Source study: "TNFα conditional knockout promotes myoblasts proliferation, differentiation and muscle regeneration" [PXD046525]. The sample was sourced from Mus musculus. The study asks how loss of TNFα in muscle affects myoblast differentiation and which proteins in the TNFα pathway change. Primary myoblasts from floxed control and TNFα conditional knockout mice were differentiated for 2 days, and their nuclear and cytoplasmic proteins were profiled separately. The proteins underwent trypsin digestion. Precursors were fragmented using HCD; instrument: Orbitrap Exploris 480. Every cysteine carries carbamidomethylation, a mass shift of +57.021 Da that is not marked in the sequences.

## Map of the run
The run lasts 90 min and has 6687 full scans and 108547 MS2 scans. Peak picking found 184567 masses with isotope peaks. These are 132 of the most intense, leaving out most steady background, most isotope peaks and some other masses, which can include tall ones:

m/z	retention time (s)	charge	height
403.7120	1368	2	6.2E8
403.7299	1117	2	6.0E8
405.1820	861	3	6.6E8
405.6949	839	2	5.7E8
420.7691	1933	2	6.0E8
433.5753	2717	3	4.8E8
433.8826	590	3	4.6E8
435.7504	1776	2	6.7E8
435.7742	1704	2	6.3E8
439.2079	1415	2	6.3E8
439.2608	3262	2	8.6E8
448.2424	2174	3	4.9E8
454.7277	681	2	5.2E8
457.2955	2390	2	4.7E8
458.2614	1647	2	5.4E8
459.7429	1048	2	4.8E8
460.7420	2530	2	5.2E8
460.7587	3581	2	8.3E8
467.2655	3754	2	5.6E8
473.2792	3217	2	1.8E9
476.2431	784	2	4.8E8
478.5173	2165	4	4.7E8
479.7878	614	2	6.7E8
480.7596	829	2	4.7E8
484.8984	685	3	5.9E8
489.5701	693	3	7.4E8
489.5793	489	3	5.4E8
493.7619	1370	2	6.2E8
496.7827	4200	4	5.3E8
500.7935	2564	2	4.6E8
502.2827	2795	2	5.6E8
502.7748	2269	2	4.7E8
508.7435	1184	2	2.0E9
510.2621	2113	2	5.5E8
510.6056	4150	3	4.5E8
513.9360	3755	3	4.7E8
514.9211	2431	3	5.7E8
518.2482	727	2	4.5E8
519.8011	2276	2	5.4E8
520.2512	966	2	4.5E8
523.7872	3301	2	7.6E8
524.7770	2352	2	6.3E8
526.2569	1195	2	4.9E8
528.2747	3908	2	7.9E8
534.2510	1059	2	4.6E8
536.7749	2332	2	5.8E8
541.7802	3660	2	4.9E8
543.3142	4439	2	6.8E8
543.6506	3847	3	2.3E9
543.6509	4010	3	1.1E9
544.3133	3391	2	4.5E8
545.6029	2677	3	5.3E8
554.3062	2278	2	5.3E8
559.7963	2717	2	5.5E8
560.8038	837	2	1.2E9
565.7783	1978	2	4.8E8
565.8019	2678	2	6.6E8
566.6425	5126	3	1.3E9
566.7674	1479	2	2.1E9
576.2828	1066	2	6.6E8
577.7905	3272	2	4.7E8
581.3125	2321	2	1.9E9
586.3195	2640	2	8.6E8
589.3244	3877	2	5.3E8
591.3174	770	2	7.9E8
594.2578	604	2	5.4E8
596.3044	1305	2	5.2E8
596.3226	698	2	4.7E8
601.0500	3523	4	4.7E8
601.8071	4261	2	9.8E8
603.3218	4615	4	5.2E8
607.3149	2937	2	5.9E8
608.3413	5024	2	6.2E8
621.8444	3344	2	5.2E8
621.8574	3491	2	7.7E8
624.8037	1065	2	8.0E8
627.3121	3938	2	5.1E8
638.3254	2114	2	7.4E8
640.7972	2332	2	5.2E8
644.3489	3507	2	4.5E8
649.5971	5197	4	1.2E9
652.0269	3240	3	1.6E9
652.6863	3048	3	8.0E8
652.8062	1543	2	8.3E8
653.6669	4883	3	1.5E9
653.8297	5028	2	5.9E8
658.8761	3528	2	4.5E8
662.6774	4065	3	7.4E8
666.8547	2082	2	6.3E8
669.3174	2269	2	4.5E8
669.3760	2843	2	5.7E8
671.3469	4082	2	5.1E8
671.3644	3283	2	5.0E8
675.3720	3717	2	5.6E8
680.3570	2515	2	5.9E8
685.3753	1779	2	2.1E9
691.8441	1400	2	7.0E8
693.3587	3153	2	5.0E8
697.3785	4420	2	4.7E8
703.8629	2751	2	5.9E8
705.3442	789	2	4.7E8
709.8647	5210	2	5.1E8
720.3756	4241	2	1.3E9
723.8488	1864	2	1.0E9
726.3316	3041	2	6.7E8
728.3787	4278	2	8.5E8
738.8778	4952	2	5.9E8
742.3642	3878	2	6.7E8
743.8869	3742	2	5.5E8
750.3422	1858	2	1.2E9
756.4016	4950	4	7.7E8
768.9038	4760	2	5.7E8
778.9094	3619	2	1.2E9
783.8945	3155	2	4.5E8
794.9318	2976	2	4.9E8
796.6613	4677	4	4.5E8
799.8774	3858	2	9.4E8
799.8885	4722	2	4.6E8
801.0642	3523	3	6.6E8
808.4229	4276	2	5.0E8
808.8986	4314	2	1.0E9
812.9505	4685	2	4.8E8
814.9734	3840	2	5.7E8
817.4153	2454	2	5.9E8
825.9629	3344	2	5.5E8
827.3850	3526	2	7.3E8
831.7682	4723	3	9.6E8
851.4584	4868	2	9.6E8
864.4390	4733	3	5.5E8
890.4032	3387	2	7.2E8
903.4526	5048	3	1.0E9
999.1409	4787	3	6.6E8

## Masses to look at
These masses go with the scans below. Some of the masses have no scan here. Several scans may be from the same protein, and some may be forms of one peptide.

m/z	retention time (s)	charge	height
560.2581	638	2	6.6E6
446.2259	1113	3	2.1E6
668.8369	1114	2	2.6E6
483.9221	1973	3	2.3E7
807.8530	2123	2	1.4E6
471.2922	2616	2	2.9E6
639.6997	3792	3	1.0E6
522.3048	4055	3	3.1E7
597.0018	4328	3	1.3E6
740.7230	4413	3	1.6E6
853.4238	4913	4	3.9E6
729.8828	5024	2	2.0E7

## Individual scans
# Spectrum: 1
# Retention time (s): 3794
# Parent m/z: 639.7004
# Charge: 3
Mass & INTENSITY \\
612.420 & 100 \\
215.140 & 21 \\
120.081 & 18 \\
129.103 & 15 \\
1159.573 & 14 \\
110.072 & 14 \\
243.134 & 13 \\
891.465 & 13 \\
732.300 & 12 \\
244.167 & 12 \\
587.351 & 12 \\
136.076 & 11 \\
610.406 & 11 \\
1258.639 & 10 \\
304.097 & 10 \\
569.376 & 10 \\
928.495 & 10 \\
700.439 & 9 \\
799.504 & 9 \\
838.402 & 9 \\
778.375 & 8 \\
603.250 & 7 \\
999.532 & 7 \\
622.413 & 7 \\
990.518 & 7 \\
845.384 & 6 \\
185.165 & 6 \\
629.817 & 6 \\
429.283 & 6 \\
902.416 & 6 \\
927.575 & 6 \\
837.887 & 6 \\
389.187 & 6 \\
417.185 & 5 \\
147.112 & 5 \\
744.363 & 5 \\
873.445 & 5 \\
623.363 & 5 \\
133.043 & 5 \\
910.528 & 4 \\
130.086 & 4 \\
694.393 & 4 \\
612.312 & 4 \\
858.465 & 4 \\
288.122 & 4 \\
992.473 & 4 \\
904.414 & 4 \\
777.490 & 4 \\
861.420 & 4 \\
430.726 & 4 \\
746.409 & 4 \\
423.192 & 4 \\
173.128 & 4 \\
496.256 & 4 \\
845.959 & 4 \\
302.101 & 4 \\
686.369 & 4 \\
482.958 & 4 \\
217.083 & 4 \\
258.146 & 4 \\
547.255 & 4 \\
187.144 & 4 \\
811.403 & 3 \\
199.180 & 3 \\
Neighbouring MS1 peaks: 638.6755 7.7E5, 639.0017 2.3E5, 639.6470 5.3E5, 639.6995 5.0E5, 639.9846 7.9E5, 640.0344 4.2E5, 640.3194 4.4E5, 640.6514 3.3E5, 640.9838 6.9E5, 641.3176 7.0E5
Interpretation: KYNSLGDLVQVLGTPGKK - firm
Fragment ions: y1 at 147.112, y4 at 429.283, y6 at 587.351, y7 at 700.439, y8 at 799.504, y9 at 927.575, b7 at 778.375, b8 at 891.465, b9 at 990.518, b13(2+) at 694.393, y1-18 at 129.103, y1-17 at 130.086, y9-17 at 910.528, b3-17 at 389.187, b8-18 at 873.445, internal SLG at 258.146, imm. Y at 136.076

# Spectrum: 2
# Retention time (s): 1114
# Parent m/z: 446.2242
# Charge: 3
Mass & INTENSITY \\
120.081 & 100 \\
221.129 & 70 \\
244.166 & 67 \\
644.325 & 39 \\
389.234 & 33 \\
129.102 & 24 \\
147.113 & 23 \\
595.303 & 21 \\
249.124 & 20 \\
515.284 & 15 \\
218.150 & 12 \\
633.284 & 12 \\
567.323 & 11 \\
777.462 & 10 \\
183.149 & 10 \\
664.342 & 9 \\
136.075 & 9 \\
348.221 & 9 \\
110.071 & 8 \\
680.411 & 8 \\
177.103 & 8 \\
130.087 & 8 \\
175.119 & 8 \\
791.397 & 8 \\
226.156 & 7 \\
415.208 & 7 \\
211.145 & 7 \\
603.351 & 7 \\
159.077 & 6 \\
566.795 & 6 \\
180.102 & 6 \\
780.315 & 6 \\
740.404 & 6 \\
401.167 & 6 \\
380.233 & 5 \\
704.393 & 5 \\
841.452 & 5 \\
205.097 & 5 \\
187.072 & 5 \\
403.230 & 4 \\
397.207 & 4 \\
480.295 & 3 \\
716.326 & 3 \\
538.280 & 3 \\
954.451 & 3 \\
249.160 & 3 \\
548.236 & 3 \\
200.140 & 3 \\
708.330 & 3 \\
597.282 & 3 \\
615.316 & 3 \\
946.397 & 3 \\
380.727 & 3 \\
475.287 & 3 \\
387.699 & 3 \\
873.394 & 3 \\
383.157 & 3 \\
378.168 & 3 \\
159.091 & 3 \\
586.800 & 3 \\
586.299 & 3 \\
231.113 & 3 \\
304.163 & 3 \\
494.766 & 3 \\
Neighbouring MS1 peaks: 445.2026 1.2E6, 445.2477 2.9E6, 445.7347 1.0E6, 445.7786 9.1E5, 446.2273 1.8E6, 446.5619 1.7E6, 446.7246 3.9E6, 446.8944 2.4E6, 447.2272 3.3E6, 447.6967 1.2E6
Interpretation: FGGSFTHQASVAK - good
Fragment ions: y1 at 147.113, y2 at 218.150, y5 at 475.287, y6 at 603.351, y7 at 740.404, y8 at 841.452, y9(2+) at 494.766, y10(2+) at 538.280, y11(2+) at 566.795, y12(2+) at 595.303, y12(3+) at 397.207, b2 at 205.097, y1-18 at 129.102, y1-17 at 130.087, y2-18 at 200.140, y12-18(2+) at 586.299, a2 at 177.103, imm. H at 110.071, imm. F at 120.081, y12-18(2+) M+1 at 586.800

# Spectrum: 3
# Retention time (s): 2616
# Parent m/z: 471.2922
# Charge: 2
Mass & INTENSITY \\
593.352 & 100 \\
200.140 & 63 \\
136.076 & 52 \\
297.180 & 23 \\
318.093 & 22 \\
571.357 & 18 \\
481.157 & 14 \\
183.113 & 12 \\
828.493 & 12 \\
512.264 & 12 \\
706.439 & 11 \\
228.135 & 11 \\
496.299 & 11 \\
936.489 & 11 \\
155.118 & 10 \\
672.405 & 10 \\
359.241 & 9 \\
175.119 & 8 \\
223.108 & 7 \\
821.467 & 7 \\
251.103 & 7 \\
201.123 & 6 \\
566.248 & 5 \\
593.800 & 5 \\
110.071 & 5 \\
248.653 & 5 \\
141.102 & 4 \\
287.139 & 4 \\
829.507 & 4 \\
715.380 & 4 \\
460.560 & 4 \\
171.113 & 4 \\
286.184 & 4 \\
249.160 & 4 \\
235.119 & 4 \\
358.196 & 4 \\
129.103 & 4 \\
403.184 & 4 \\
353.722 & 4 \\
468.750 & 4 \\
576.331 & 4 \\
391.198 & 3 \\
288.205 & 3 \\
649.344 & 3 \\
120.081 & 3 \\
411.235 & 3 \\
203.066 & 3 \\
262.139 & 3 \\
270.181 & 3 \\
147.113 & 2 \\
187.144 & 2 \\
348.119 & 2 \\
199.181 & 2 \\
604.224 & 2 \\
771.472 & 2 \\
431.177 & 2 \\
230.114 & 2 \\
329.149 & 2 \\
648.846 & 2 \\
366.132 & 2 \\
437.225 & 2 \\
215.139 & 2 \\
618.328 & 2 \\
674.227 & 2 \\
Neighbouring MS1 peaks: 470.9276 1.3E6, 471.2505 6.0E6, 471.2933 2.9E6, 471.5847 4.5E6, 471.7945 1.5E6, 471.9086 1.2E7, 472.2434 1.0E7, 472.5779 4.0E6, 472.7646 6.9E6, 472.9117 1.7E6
Interpretation: LGVTPSVLR - good
Fragment ions: y1 at 175.119, y2 at 288.205, y5 at 571.357, y5(2+) at 286.184, y6 at 672.405, y7 at 771.472, y8 at 828.493, b2 at 171.113, b3 at 270.181

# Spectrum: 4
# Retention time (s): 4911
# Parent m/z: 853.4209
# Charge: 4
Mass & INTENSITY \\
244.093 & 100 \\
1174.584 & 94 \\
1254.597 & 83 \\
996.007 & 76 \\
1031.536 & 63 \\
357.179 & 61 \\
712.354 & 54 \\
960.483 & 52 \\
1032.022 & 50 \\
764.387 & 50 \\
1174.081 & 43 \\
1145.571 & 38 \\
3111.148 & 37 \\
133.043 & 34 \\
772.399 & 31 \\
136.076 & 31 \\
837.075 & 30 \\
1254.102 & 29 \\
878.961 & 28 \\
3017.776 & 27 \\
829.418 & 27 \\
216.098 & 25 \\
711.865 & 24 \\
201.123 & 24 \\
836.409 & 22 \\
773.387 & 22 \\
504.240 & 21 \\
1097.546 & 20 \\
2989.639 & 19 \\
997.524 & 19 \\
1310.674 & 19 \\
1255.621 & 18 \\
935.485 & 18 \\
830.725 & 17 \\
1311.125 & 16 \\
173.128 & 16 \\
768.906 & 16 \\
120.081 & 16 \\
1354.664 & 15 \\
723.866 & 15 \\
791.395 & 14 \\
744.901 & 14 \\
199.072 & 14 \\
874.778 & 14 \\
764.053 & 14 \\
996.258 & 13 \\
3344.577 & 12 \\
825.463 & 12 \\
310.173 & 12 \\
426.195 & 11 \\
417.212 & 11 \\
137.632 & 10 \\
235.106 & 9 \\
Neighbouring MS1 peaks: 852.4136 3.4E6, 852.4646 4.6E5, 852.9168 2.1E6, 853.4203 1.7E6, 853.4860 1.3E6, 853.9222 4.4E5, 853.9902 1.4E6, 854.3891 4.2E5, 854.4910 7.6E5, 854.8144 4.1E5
Interpretation: NEIFSLSLCGPMAAYVNPHGYVHETLTVYK - firm
Fragment ions: y2 at 310.173, y12(2+) at 723.866, y13(2+) at 772.399, y14(2+) at 829.418, y15(2+) at 878.961, y16(2+) at 960.483, y17(2+) at 996.007, y18(2+) at 1031.536, y20(2+) at 1145.571, y20(3+) at 764.053, y21(2+) at 1174.081, y22(2+) at 1254.102, y22(3+) at 836.409, b2 at 244.093, b3 at 357.179, b4 at 504.240, b7 at 791.395, b7-18 at 773.387, a2 at 216.098, internal SL-28 at 173.128, internal SL at 201.123, internal FS at 235.106, imm. F at 120.081, imm. C(cam) at 133.043, imm. Y at 136.076, y21(2+) M+1 at 1174.584, y22(2+) M+1 at 1254.597

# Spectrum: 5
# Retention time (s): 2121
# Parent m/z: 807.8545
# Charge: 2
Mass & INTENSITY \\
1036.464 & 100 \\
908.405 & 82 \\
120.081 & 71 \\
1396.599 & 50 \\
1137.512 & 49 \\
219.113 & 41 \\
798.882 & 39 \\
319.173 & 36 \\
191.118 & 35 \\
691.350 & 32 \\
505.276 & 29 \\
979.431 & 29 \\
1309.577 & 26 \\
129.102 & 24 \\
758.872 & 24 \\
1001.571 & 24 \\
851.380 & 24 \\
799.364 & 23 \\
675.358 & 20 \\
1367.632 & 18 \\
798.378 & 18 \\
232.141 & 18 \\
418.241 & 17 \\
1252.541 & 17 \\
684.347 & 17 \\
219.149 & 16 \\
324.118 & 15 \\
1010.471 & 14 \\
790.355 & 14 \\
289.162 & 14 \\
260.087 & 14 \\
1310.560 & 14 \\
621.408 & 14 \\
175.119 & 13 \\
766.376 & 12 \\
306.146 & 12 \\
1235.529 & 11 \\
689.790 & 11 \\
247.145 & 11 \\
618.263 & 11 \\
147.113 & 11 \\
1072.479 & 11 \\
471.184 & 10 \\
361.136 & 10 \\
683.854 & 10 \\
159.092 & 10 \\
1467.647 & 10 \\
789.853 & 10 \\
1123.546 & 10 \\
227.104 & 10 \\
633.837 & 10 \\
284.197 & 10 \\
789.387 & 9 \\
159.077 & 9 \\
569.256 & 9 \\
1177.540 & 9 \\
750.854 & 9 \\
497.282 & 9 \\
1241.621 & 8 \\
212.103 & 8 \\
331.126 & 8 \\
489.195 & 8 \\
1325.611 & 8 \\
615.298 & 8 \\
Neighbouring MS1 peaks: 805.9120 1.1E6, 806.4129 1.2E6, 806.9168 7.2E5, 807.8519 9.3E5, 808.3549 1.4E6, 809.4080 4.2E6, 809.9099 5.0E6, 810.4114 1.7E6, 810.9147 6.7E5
Interpretation: FASGDTGAGCWSVSGR - firm
Fragment ions: y1 at 175.119, y2 at 232.141, y3 at 319.173, y4 at 418.241, y5 at 505.276, y6 at 691.350, y7 at 851.380, y8 at 908.405, y9 at 979.431, y10 at 1036.464, y11 at 1137.512, y11(2+) at 569.256, y12 at 1252.541, y13 at 1309.577, y14 at 1396.599, y15 at 1467.647, b2 at 219.113, b3 at 306.146, y12-17 at 1235.529, y14-18(2+) at 689.790, b7-18 at 618.263, a2 at 191.118, internal AS at 159.077, internal SGD at 260.087, internal ASGD at 331.126, internal SGDT at 361.136, imm. F at 120.081, imm. W at 159.092

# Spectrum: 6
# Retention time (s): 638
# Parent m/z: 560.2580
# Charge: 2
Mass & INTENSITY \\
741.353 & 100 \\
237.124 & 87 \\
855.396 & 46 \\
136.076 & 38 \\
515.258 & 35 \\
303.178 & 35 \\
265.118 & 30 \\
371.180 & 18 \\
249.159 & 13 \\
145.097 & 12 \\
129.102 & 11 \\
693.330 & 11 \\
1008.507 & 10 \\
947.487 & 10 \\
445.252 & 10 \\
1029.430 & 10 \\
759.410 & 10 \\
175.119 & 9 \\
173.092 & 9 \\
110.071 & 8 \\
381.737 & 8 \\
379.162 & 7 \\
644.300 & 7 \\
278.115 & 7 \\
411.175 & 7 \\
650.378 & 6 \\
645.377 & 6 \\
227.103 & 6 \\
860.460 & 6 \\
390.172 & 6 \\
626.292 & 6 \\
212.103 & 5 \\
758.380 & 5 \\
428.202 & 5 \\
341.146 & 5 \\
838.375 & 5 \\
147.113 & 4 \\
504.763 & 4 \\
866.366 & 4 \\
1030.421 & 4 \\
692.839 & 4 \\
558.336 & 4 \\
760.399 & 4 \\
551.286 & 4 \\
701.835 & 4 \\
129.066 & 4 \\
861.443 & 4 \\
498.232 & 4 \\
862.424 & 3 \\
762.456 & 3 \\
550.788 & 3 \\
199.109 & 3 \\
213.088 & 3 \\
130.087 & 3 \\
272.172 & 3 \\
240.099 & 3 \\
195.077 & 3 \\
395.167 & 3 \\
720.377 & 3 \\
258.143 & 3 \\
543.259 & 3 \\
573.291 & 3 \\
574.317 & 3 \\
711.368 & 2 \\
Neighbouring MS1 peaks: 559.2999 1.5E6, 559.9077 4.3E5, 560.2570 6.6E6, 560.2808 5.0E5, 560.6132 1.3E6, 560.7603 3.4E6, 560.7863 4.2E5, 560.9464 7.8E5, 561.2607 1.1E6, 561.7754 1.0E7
Interpretation: TYNPEPDQR - firm
Fragment ions: y1 at 175.119, y2 at 303.178, y4 at 515.258, y5 at 644.300, y6 at 741.353, y6(2+) at 371.180, y7 at 855.396, y7(2+) at 428.202, b2 at 265.118, b3 at 379.162, y4-17 at 498.232, y5-18 at 626.292, y7-17 at 838.375, a2 at 237.124, internal PE-28 at 199.109, internal NP at 212.103, internal PD at 213.088, internal PE at 227.103, internal YN at 278.115, internal NPE at 341.146, imm. Y at 136.076

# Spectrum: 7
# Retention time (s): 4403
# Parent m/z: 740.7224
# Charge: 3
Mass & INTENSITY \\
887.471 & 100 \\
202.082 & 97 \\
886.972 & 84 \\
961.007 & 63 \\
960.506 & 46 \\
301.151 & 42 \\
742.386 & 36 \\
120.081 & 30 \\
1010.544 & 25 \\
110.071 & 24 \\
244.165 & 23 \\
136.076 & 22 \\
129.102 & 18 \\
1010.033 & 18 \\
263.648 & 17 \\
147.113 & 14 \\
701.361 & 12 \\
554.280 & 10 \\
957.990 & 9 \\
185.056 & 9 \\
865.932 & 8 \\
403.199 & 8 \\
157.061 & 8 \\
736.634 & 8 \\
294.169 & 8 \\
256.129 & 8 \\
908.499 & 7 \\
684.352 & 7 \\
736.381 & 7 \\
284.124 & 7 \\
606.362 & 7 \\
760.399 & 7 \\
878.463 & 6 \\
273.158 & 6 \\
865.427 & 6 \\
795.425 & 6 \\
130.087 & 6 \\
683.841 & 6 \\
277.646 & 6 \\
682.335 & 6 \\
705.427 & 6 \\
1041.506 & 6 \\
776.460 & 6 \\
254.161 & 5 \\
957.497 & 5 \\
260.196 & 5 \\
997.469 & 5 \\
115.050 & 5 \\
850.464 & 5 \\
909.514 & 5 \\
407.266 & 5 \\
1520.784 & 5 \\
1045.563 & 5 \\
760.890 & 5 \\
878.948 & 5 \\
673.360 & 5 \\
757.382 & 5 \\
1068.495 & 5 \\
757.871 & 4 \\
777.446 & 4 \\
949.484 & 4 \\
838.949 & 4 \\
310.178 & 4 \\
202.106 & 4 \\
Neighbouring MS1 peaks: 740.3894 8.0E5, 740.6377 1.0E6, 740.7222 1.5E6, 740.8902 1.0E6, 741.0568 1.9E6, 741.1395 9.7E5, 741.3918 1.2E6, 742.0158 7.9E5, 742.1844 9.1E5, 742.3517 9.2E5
Interpretation: SNVFPRPPYQEEAVAQFLK - firm
Fragment ions: y1 at 147.113, y2 at 260.196, y3 at 407.266, y5 at 606.362, y6 at 705.427, y7 at 776.460, y13(2+) at 760.399, y15(2+) at 886.972, y16(2+) at 960.506, y17(2+) at 1010.033, b2 at 202.082, b3 at 301.151, y1-18 at 129.102, y1-17 at 130.087, b2-17 at 185.056, b3-17 at 284.124, b6-17 at 684.352, b9-17 at 1041.506, a3 at 273.158, internal PR at 254.161, imm. F at 120.081, imm. Y at 136.076, y15(2+) M+1 at 887.471, y16(2+) M+1 at 961.007

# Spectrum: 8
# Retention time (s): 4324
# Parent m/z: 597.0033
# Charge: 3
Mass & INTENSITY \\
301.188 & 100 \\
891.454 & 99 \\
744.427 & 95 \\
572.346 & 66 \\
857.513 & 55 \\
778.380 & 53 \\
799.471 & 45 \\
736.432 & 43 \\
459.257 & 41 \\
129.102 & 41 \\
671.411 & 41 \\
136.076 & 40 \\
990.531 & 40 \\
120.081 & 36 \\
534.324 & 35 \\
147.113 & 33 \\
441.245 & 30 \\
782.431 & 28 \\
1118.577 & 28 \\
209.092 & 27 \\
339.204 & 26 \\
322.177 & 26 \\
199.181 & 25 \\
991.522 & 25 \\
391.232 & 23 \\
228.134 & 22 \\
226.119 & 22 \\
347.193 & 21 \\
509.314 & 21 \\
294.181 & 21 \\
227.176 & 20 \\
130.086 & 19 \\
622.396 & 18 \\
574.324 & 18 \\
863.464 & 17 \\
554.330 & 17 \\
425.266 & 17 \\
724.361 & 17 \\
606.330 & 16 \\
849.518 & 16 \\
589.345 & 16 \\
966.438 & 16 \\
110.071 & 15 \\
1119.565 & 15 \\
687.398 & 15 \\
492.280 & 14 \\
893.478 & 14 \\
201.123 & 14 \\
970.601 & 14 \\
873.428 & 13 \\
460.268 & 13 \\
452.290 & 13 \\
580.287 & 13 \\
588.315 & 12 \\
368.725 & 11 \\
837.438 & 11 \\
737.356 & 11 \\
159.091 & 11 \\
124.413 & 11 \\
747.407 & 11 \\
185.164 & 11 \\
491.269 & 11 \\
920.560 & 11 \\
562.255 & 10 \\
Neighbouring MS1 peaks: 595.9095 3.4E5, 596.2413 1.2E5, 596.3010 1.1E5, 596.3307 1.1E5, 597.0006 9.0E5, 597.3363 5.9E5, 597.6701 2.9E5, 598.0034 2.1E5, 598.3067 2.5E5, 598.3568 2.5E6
Against scan 1, the neutral mass is about 128.09 Da lighter. Recurring here: that scan's b7, b8, b9 and y1. Moved by the same mass: scan 1's y4 to 301.188 (y3 here), y6 to 459.257 (y5 here), y7 to 572.346 (y6 here), y8 to 671.411 (y7 here), y9 to 799.471 (y8 here).
Interpretation: KYNSLGDLVQVLGTPGK - firm
Fragment ions: y1 at 147.113, y3 at 301.188, y5 at 459.257, y6 at 572.346, y7 at 671.411, y8 at 799.471, b5 at 606.330, b7 at 778.380, b8 at 891.454, b9 at 990.531, b10 at 1118.577, y1-18 at 129.102, y1-17 at 130.086, y5-18 at 441.245, y6-18 at 554.330, y8-17 at 782.431, y8-18(2+) at 391.232, b5-18 at 588.315, a8 at 863.464, internal SL at 201.123, internal VQ at 228.134, imm. Y at 136.076

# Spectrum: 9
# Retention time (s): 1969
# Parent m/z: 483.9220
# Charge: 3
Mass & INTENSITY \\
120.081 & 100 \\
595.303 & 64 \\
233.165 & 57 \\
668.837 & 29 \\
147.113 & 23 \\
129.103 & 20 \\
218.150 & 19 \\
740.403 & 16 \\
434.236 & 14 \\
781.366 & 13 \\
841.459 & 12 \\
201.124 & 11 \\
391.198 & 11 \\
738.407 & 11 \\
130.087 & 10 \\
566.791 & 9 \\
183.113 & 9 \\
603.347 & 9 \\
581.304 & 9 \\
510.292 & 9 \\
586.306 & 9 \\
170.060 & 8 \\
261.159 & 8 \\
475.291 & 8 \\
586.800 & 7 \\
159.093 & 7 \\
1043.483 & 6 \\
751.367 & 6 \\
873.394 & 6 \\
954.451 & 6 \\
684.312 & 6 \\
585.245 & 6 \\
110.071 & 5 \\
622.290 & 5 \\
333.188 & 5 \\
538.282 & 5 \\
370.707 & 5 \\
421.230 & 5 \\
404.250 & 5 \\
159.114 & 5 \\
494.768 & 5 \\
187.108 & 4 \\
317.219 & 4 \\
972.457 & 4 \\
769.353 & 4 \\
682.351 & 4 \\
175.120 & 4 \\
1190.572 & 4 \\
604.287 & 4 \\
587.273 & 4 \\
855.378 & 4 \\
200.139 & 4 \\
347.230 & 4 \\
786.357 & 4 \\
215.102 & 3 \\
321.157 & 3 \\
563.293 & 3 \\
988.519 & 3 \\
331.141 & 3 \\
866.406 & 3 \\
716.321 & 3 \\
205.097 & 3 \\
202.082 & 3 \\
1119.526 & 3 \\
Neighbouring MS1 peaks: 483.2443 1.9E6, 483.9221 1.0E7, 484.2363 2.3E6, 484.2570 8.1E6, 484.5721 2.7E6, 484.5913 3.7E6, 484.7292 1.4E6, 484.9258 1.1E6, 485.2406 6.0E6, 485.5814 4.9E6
Relative to scan 2, the neutral mass is about 113.09 Da heavier. The peaks in common include that scan's y5, y6, y7, y8, y9(2+), y10(2+), y11(2+) and y12(2+).
Interpretation: LFGGSFTHQASVAK - firm
Fragment ions: y1 at 147.113, y2 at 218.150, y3 at 317.219, y3(2+) at 159.114, y4 at 404.250, y5 at 475.291, y6 at 603.347, y7 at 740.403, y7(2+) at 370.707, y8 at 841.459, y8(2+) at 421.230, y9 at 988.519, y9(2+) at 494.768, y10(2+) at 538.282, y11(2+) at 566.791, y12(2+) at 595.303, y13(2+) at 668.837, b2 at 261.159, y1-18 at 129.103, y1-17 at 130.087, y2-18 at 200.139, y2-17 at 201.124, a2 at 233.165, internal SV at 187.108, internal GGS at 202.082, internal FG at 205.097, imm. H at 110.071, imm. F at 120.081
Probable second peptide in the scan: KQYDSFTFTASR, 3+, precursor 484.24. Ions: y1 at 175.120, y3 at 333.188, y4 at 434.236, y5 at 581.304, y6 at 682.351, b6 at 769.353

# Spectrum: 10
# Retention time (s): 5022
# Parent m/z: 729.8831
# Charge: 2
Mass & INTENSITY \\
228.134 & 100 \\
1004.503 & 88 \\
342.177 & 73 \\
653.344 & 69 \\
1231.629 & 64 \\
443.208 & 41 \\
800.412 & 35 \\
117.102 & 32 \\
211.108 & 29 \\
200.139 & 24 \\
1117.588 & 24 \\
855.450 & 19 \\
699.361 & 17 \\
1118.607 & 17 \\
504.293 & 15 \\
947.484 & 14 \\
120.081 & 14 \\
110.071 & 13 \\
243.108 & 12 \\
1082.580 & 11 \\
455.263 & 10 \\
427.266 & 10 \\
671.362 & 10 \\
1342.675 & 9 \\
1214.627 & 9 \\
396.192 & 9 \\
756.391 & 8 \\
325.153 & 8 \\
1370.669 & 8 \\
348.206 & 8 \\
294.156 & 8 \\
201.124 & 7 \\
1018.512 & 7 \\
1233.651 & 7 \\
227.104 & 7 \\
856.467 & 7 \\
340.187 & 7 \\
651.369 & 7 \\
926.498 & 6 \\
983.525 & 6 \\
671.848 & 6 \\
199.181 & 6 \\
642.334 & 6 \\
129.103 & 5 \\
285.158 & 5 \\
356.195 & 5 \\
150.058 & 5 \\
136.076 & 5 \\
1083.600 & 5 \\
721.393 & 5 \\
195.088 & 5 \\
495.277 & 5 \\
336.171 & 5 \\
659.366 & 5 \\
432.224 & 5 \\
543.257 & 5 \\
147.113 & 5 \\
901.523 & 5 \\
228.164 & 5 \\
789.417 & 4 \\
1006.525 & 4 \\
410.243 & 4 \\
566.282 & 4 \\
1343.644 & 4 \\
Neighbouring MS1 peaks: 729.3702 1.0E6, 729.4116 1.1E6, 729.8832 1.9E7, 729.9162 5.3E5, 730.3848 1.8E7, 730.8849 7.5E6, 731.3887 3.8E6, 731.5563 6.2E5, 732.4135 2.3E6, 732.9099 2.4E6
Interpretation: LNNITNIGPLDM(+15.99)K - good
Fragment ions: y1 at 147.113, y7 at 789.417, y9 at 1004.503, y10 at 1117.588, y11 at 1231.629, b2 at 228.134, b3 at 342.177, b4 at 455.263, y1-18 at 129.103, b2-17 at 211.108, b3-17 at 325.153, a2 at 200.139, a4 at 427.266, internal NIG at 285.158

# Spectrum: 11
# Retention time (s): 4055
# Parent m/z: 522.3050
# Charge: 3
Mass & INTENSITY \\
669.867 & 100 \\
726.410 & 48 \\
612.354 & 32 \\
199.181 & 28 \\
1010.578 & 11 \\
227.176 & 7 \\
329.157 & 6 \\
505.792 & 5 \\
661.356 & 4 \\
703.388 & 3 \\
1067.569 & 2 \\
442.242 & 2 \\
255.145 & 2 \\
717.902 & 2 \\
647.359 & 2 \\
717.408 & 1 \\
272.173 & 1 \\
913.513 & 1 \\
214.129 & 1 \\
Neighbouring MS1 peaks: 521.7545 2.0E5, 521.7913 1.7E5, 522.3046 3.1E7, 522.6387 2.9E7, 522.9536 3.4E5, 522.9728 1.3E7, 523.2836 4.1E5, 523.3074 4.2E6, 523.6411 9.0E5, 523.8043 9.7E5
Interpretation: ILN(+0.98)GRPPLGFLNPR - firm
Fragment ions: y2 at 272.173, y6 at 703.388, y9 at 1010.578, y9(2+) at 505.792, y11(2+) at 612.354, y12(2+) at 669.867, y13(2+) at 726.410, b2 at 227.176, y2-17 at 255.145, y12-17(2+) at 661.356, y13-17(2+) at 717.902, a2 at 199.181, internal GR at 214.129, internal N(+0.98)GR at 329.157, internal LN(+0.98)GR at 442.242

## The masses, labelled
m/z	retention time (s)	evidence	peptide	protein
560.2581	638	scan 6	TYNPEPDQR	Tpp1
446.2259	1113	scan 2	FGGSFTHQASVAK	Tpp1
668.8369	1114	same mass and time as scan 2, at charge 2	FGGSFTHQASVAK	Tpp1
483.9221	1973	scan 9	LFGGSFTHQASVAK	Tpp1
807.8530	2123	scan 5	FASGDTGAGCWSVSGR	Tpp1
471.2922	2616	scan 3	LGVTPSVLR	Tpp1
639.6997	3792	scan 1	KYNSLGDLVQVLGTPGKK	Nhlrc3
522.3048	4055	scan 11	ILN(+0.98)GRPPLGFLNPR	Tpp1
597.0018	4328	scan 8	KYNSLGDLVQVLGTPGK	Nhlrc3
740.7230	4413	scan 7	SNVFPRPPYQEEAVAQFLK	Tpp1
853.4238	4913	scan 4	NEIFSLSLCGPMAAYVNPHGYVHETLTVYK	Crbn
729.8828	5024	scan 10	LNNITNIGPLDM(+15.99)K	Tmem106b

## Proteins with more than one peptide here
- Scans 1 and 8: 2 peptides of NHL repeat-containing protein 3 (Nhlrc3, Q8CCH2). These scans cover residues 137-154 of its 347 residues.
- Scans 2, 3, 5, 6, 7, 9 and 11: 7 peptides of Tripeptidyl-peptidase 1 (Tpp1, O89023). These scans cover residues 20-28, 197-205, 245-258, 355-370, 412-430 and 492-505 of its 562 residues.